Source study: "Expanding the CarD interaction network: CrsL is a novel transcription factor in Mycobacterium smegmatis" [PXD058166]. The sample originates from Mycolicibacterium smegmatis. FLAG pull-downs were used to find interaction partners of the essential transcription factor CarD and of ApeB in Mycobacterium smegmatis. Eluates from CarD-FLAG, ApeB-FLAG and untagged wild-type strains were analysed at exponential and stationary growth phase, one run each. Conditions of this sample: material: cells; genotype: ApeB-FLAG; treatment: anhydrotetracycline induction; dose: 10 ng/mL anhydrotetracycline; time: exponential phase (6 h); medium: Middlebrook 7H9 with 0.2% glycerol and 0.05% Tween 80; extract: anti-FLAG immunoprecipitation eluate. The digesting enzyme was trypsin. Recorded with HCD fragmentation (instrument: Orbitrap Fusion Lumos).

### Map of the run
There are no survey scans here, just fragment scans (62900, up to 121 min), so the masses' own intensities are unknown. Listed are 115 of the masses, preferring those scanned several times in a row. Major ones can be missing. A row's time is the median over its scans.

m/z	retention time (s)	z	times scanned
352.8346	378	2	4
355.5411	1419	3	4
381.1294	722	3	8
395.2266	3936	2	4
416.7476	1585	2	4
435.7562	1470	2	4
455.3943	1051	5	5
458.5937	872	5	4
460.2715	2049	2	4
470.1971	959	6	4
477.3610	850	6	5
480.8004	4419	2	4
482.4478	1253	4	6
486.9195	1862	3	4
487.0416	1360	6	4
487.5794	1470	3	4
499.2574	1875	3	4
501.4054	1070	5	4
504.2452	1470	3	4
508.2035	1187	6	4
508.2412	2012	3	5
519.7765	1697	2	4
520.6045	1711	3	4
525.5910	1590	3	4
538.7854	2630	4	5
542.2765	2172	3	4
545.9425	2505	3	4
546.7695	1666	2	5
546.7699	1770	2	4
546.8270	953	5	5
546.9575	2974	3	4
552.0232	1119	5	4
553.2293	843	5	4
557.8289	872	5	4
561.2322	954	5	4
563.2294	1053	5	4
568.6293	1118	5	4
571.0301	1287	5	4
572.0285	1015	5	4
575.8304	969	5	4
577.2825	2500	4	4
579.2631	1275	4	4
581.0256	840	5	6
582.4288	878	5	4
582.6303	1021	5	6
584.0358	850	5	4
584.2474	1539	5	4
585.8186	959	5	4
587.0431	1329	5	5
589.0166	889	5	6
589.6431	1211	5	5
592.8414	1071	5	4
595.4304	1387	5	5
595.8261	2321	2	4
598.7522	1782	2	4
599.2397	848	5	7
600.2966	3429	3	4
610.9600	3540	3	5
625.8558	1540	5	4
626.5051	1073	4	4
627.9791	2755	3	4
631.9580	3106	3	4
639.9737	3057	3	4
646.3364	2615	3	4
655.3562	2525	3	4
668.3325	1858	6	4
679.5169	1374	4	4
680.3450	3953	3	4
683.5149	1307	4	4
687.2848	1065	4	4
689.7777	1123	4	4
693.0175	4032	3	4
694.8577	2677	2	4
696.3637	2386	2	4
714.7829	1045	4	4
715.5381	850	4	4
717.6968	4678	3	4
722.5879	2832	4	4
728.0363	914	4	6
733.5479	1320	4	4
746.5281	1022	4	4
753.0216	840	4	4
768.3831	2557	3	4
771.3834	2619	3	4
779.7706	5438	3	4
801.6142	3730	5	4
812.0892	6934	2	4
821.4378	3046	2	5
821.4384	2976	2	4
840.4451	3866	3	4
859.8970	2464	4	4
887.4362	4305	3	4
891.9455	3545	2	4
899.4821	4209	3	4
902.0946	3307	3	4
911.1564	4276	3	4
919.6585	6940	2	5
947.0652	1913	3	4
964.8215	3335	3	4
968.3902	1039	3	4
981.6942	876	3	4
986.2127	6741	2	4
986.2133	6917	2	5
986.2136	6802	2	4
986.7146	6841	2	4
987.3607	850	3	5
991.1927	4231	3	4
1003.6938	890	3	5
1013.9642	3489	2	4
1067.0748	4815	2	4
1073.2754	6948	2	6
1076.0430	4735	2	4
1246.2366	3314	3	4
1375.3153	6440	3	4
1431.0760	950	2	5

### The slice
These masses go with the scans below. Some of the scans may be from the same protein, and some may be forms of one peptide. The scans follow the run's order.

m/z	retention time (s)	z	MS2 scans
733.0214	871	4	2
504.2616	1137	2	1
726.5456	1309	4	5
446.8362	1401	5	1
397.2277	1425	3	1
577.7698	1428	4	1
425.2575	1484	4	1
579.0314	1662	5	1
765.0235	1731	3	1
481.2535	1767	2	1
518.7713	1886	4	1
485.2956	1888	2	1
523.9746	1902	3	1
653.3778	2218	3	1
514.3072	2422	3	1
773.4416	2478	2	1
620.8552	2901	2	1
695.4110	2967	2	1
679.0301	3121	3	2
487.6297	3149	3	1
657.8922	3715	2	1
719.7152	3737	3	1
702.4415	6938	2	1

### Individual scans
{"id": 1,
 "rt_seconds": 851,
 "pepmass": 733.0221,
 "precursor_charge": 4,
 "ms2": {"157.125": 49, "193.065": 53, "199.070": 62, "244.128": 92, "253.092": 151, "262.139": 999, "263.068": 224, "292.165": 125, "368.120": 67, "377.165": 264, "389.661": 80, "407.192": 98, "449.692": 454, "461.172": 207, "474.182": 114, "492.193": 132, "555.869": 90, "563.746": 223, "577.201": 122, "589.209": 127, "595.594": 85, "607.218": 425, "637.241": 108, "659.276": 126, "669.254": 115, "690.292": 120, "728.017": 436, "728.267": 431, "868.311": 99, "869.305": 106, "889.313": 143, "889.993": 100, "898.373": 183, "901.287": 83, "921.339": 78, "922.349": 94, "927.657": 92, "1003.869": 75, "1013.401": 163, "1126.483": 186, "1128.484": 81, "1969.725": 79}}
Top hit: not identified

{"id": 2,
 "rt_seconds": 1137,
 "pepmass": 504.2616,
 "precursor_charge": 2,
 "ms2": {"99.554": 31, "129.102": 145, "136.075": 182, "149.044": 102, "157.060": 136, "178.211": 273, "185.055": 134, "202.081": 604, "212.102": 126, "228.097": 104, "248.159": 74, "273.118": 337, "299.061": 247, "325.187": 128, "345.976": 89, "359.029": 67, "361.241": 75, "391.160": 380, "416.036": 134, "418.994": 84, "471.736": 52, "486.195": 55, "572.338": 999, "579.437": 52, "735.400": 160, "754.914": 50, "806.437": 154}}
Top hit: no reliable match

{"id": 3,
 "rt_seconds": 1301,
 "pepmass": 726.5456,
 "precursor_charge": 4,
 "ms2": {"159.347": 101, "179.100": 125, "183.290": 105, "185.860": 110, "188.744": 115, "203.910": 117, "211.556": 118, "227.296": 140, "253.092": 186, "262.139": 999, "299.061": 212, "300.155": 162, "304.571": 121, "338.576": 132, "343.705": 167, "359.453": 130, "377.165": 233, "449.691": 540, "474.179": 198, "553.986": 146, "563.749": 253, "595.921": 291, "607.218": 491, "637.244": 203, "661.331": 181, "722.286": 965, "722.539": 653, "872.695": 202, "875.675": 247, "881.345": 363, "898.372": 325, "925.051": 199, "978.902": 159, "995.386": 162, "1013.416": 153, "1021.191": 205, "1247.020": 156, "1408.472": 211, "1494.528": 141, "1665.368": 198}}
Top hit: not identified

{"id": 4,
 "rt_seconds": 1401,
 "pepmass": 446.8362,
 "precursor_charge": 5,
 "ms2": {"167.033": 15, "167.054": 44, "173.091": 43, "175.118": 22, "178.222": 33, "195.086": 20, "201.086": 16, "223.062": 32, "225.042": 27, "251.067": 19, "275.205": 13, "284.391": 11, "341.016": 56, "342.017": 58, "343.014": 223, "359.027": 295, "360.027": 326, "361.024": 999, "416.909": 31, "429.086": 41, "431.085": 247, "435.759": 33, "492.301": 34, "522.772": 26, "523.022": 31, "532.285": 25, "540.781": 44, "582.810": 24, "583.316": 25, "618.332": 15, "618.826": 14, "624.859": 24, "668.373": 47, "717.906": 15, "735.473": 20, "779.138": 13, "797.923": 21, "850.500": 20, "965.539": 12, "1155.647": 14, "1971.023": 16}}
Top hit: AAGHEAVC[+57.0215]VSHQLPVETLRR
Probability correct: 90%
Protein: Phosphoglycerate mutase (MSMEI_0944, I7G4H8)
Assigned peaks:
y(1)+ 175.118
y(10)+++ 416.909
y(7)++ 435.759
y(8)++ 492.301
y(13)+++ 532.285
y(10)++ 624.859
y(11)++ 668.373
y(12)++ 717.906
y(13)++ 797.923

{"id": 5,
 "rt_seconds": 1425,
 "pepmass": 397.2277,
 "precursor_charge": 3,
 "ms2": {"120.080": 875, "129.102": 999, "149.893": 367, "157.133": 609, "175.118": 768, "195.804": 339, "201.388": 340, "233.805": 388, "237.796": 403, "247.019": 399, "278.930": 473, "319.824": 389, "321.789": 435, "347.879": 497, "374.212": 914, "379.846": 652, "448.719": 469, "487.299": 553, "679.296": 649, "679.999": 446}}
Top hit: no peptide assigned

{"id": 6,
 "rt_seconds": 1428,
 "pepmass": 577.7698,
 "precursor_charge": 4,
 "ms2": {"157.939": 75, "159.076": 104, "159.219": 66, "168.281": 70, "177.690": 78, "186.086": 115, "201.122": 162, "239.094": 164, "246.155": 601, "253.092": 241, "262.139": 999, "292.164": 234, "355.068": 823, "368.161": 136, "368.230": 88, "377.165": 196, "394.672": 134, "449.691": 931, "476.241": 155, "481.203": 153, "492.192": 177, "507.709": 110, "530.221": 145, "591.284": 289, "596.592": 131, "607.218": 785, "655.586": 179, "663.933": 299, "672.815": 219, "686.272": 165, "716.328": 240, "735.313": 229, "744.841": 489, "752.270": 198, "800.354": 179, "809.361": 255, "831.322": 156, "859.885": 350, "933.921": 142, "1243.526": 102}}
Top hit: SAANVFTEGSYTEPHREADAR
Probability correct: 90%
Protein: Signal peptide peptidase SppA, 67K type (sppA, A0QSH0)
Assigned peaks:
b(2)+ 159.076
y(2)+ 246.155
y(8)++ 476.241
y(10)++ 591.284
y(11)++ 672.815
y(12)++ 716.328
y(13)++ 744.841
y(14)-H2O++ 800.354
y(14)++ 809.361
y(15)++ 859.885

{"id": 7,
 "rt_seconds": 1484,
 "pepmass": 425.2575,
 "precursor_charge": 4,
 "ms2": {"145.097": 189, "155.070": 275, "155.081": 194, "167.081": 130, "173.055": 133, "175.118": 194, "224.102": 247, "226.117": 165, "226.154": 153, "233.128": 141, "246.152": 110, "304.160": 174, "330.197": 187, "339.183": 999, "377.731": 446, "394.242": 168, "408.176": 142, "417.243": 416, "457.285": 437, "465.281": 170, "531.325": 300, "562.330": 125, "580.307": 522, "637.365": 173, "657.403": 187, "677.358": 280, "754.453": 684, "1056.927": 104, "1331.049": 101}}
Top hit: ATAPKPAPPLPSLPGRK
Probability correct: 90%
Protein: Signal peptide peptidase SppA, 67K type (sppA, A0QSH0)
Assigned peaks:
a(2)+ 145.097
b(2)-H2O+ 155.081
b(3)-H2O+ 226.117
y(7)++ 377.731
int(APKP) 394.242
y(4)+ 457.285
y(10)++ 531.325
b(7)+ 637.365
y(6)+ 657.403
y(7)+ 754.453

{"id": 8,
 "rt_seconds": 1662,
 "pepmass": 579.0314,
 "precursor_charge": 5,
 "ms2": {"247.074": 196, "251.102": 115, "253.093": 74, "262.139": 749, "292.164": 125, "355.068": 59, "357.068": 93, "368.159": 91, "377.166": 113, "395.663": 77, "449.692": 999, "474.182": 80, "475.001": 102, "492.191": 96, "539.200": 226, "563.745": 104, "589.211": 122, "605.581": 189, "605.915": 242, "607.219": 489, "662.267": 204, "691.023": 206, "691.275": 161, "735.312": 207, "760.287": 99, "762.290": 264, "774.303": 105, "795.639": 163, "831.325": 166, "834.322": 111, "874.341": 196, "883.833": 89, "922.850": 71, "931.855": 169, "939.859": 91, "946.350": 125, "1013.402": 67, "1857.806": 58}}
Top hit: unassigned

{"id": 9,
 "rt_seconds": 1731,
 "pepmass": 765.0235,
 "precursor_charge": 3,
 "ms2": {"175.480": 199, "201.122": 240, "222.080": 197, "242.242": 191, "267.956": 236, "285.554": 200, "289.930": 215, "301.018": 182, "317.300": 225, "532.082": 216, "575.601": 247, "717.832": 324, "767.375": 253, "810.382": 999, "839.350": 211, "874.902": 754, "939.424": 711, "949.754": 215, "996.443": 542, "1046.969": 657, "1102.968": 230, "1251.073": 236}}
Top hit: VTTNEESVESQVAAASDERDR
Probability correct: 90%
Protein: Conserved membrane protein (MSMEI_0310, I7G1K3)
Assigned peaks:
b(2)+ 201.122
y(15)++ 810.382
y(16)++ 874.902
y(17)++ 939.424
y(18)++ 996.443
y(19)++ 1046.969

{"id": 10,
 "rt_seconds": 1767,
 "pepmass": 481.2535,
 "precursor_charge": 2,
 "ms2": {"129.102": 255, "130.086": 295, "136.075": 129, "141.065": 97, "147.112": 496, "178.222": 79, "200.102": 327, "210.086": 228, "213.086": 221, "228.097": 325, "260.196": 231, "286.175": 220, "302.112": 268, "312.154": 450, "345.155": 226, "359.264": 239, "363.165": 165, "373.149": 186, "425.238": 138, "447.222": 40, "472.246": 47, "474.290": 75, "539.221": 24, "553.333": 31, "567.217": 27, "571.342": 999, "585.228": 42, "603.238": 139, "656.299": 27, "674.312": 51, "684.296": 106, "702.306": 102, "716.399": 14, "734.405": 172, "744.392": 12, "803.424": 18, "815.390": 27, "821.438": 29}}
Top hit: unidentified

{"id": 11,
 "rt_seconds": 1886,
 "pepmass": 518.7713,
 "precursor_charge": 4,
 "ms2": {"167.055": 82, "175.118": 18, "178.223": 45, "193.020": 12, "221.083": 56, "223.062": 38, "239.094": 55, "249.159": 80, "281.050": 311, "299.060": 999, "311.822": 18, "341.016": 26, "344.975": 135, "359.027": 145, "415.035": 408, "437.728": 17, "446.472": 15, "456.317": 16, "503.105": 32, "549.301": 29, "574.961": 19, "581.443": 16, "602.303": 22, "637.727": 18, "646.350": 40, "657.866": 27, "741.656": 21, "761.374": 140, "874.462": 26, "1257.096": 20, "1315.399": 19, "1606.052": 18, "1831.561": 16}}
Top hit: unknown

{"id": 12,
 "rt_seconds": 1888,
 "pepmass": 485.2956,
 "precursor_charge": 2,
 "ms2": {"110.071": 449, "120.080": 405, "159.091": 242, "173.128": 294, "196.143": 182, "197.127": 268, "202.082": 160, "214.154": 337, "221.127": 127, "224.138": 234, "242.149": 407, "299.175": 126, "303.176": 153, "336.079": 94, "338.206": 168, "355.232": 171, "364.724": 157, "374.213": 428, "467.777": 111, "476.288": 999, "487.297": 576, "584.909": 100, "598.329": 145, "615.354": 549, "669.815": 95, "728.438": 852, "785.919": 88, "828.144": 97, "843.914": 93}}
Top hit: QLLQLAQR
Probability correct: 99%
Protein: CRP-like cAMP-activated global transcriptional regulator (MSMEI_6029, I7GFH6)
Assigned peaks:
a(2)+ 214.154
b(2)-H2O+ 224.138
b(2)+ 242.149
y(2)+ 303.176
b(3)-NH3+ 338.206
b(3)+ 355.232
y(6)++ 364.724
y(3)+ 374.213
prec-H2O++ 476.288
y(4)+ 487.297
y(5)-NH3+ 598.329
y(5)+ 615.354
y(6)+ 728.438

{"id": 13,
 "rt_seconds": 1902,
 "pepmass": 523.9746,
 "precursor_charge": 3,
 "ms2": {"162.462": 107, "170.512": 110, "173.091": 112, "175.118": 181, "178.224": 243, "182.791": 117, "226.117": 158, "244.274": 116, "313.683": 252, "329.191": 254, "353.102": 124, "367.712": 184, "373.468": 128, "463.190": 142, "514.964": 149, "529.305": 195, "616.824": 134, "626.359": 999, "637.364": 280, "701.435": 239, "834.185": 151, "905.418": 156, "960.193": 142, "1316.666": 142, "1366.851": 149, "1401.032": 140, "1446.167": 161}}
Against scan 7, the neutral mass is about 128.10 Da lighter. The peaks in common include that scan's b(7)+. Moved by the same mass, divided by the ion's charge: that scan's y(4)+ to 329.191 (y(3)+ here), y(6)+ to 529.305 (y(5)+ here), y(7)+ to 626.359 (y(6)+ here), y(7)++ to 313.683 (y(6)++ here).
Top hit: ATAPKPAPPLPSLPGR
Probability correct: 90%
Protein: Signal peptide peptidase SppA, 67K type (sppA, A0QSH0)
Assigned peaks:
b(2)+ 173.091
y(1)+ 175.118
b(3)-H2O+ 226.117
y(6)++ 313.683
y(3)+ 329.191
b(8)++ 367.712
y(5)+ 529.305
y(6)+ 626.359
b(7)+ 637.364

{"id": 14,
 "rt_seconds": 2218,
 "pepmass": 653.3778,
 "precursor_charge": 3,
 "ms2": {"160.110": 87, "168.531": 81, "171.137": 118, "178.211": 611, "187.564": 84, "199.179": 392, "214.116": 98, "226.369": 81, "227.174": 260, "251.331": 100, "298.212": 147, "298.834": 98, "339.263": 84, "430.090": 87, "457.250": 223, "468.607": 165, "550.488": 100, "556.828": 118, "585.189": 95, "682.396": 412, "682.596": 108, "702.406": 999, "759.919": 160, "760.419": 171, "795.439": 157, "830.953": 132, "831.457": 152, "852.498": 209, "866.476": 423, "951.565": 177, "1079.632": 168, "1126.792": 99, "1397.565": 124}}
Top hit: LLAAADPAGVQVAVPKPGQR
Probability correct: 99%
Protein: Zn-dependent hydrolase of the beta-lactamase fold-like protein (MSMEI_5488, I7FSV3)
Assigned peaks:
a(2)+ 199.179
int(AAA) 214.116
b(2)+ 227.174
b(3)+ 298.212
y(4)+ 457.250
y(6)+ 682.396
y(14)++ 702.406
y(15)++ 759.919
y(15)++ isotope 760.419
y(16)++ 795.439
y(17)++ 830.953
y(17)++ isotope 831.457
y(8)+ 852.498
y(18)++ 866.476
y(9)+ 951.565
y(10)+ 1079.632

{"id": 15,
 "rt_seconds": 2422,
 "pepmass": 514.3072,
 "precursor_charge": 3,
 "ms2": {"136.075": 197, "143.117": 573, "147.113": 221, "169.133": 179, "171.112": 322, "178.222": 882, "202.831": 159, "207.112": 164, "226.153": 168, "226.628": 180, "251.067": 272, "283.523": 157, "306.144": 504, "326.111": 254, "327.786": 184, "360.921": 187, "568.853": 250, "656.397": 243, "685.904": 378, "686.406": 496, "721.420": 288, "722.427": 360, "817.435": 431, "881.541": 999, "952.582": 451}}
Top hit: VASFALAPKPDLIAK
Probability correct: 99%
Protein: Oxidoreductase, 2-nitropropane dioxygenase family protein (MSMEG_6004, A0R4Z2)
Assigned peaks:
a(2)+ 143.117
y(1)+ 147.113
b(2)+ 171.112
int(PK) 226.153
int(ASF) 306.144
y(11)++ 568.853
y(6)+ 656.397
y(13)++ 685.904
y(13)++ isotope 686.406
y(14)++ 721.420
y(8)+ 881.541
y(9)+ 952.582

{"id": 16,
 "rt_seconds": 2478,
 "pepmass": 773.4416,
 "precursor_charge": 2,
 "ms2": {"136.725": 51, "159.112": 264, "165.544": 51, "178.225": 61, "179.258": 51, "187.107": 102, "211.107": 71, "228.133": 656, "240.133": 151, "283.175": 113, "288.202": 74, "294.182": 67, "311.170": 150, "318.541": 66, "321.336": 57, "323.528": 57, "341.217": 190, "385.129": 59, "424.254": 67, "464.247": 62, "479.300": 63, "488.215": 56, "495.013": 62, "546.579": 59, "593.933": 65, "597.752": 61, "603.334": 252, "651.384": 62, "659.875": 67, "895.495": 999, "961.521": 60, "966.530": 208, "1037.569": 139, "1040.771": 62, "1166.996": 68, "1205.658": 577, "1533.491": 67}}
Top hit: VQLPAAAPGPVQELR
Probability correct: 90%
Protein: Signal peptide peptidase SppA, 67K type (sppA, A0QSH0)
Assigned peaks:
b(2)-NH3+ 211.107
b(2)+ 228.133
int(PAA) 240.133
y(2)+ 288.202
int(PAAA) 311.170
b(3)+ 341.217
y(12)++ 603.334
b(7)+ 651.384
y(13)++ 659.875
y(8)+ 895.495
y(9)+ 966.530
y(10)+ 1037.569
y(12)+ 1205.658

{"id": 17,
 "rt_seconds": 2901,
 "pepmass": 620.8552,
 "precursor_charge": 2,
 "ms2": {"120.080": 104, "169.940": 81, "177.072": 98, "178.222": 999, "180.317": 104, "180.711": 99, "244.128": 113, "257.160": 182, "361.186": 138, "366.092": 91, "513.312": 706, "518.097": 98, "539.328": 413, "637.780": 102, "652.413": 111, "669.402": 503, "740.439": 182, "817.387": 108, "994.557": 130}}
Top hit: FVNDLLPAPVR
Probability correct: 90%
Protein: ER-bound oxygenase mpaB/mpaB'/Rubber oxygenase catalytic domain-containing protein (MSMEG_0613, A0QQ36)
Assigned peaks:
Imm-F 120.080
y(2)-NH3+ 257.160
b(3)+ 361.186
y(5)+ 539.328
y(6)+ 652.413
y(9)+ 994.557
Probable co-eluting peptide: TAAAFALAC[+57.0215]DQAGVPLQR, 3+, precursor 620.65. Ions: b(3)+ 244.128, y(4)+ 513.312, y(6)+ 669.402, y(7)+ 740.439

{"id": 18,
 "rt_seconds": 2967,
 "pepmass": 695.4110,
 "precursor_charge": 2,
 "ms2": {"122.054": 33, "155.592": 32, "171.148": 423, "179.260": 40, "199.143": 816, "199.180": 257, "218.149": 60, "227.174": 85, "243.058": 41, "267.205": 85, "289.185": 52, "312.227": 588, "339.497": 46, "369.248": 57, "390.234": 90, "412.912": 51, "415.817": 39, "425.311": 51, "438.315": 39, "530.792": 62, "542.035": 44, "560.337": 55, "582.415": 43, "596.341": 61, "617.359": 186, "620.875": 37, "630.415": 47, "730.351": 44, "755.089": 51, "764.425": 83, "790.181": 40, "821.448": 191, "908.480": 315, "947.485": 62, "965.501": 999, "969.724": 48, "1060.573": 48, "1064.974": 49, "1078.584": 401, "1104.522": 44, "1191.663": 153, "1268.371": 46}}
Top hit: VVIIGSGFGGLTAAK
Probability correct: 99%
Protein: NADH:ubiquinone reductase (non-electrogenic) (ndh, A0QYD6)
Assigned peaks:
a(2)+ 171.148
b(2)+ 199.143
int(II-CO) 199.180
y(2)+ 218.149
int(II) 227.174
y(3)+ 289.185
b(3)+ 312.227
y(4)+ 390.234
b(4)+ 425.311
y(12)-H2O++ 530.792
y(6)+ 560.337
y(13)++ 596.341
y(7)+ 617.359
y(8)+ 764.425
y(9)+ 821.448
y(10)+ 908.480
y(11)-H2O+ 947.485
y(11)+ 965.501
y(12)-H2O+ 1060.573
y(12)+ 1078.584
y(13)+ 1191.663

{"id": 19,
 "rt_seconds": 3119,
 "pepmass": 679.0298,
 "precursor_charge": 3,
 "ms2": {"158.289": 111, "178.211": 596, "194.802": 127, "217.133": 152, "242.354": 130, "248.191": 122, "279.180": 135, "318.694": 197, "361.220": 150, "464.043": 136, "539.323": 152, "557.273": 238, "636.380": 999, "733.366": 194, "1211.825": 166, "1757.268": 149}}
Top hit: EGGTFHQLPFALTPGPPIR
Probability correct: 60%
Protein: ATPase (MSMEI_4917, I7GDF3), if the peptide is right
Assigned peaks:
y(6)++ 318.694
y(5)+ 539.323
y(6)+ 636.380

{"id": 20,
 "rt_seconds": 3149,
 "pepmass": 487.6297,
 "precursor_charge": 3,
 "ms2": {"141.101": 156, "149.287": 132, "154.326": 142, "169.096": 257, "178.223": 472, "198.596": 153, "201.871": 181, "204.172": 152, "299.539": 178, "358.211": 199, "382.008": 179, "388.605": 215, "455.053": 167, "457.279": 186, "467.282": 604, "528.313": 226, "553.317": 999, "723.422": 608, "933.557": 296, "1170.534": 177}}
Top hit: APFLVPLGIGAHLR
Probability correct: 90%
Protein: Zn-dependent hydrolase of the beta-lactamase fold-like protein (MSMEI_5488, I7FSV3)
Assigned peaks:
a(2)+ 141.101
b(2)+ 169.096
int(PFL) 358.211
int(PFLV) 457.279
y(9)++ 467.282
b(5)+ 528.313
y(5)+ 553.317
y(7)+ 723.422
y(9)+ 933.557

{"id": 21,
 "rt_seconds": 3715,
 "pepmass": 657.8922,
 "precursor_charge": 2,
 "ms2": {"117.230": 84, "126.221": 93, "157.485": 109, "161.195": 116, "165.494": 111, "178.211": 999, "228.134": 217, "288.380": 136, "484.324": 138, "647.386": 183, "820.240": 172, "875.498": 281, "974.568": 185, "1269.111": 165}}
Top hit: AGVLVDLYPLVR
Probability correct: 90%
Protein: ATPase (MSMEI_4917, I7GDF3)
Assigned peaks:
b(3)+ 228.134
y(4)+ 484.324
y(5)+ 647.386
y(7)+ 875.498
y(8)+ 974.568

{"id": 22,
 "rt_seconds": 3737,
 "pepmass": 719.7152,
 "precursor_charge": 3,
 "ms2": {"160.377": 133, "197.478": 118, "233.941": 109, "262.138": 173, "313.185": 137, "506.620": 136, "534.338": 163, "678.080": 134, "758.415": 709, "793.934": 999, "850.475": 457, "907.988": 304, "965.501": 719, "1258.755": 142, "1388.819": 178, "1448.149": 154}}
Top hit: AGVDDLAAFDDVVLATGVRPR
Probability correct: 90%
Protein: 2,4-dienoyl-coA reductase (MSMEG_5124, A0R2I2)
Assigned peaks:
y(10)++ 534.338
y(14)++ 758.415
y(15)++ 793.934
y(16)++ 850.475
y(17)++ 907.988
y(18)++ 965.501

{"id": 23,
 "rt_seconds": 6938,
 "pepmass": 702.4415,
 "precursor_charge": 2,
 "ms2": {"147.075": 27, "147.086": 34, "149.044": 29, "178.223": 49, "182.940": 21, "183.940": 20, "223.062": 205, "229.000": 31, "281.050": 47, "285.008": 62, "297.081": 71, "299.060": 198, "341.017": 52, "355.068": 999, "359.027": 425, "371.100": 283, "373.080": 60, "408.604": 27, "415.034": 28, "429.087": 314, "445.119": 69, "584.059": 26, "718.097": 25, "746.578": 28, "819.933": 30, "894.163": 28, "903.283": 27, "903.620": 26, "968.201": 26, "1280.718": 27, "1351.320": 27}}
Top hit: unassigned

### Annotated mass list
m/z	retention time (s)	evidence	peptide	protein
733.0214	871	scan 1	not assigned	-
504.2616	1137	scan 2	not assigned	-
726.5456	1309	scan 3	not assigned	-
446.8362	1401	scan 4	AAGHEAVC[+57.0215]VSHQLPVETLRR	Phosphoglycerate mutase (I7G4H8)
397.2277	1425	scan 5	not assigned	-
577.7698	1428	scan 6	SAANVFTEGSYTEPHREADAR	sppA
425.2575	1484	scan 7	ATAPKPAPPLPSLPGRK	sppA
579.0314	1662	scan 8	not assigned	-
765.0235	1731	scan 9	VTTNEESVESQVAAASDERDR	Conserved membrane protein (I7G1K3)
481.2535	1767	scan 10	not assigned	-
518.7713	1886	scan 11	not assigned	-
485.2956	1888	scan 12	QLLQLAQR	CRP-like cAMP-activated global transcriptional regulator (I7GFH6)
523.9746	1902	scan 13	ATAPKPAPPLPSLPGR	sppA
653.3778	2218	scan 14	LLAAADPAGVQVAVPKPGQR	Zn-dependent hydrolase of the beta-lactamase fold-like protein (I7FSV3)
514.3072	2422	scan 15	VASFALAPKPDLIAK	Oxidoreductase, 2-nitropropane dioxygenase family protein (A0R4Z2)
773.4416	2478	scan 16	VQLPAAAPGPVQELR	sppA
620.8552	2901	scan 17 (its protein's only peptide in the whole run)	FVNDLLPAPVR	ER-bound oxygenase mpaB/mpaB'/Rubber oxygenase catalytic domain-containing protein (A0QQ36) (rests on one peptide)
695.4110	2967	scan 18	VVIIGSGFGGLTAAK	ndh
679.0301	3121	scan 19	EGGTFHQLPFALTPGPPIR (uncertain)	ATPase (I7GDF3), if the peptide is right
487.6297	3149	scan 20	APFLVPLGIGAHLR	Zn-dependent hydrolase of the beta-lactamase fold-like protein (I7FSV3)
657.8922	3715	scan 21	AGVLVDLYPLVR	ATPase (I7GDF3)
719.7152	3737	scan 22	AGVDDLAAFDDVVLATGVRPR	2,4-dienoyl-coA reductase (A0R2I2)
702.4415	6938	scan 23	not assigned	-

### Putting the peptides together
- Scans 6, 7, 13 and 16: 4 peptides of Signal peptide peptidase SppA, 67K type (sppA, A0QSH0). These scans cover residues 87-101, 176-196 and 282-298 of its 594 residues.
- Scans 14 and 20: 2 peptides of Zn-dependent hydrolase of the beta-lactamase fold-like protein (MSMEI_5488, I7FSV3). These scans cover residues 187-200 and 338-357 of its 371 residues.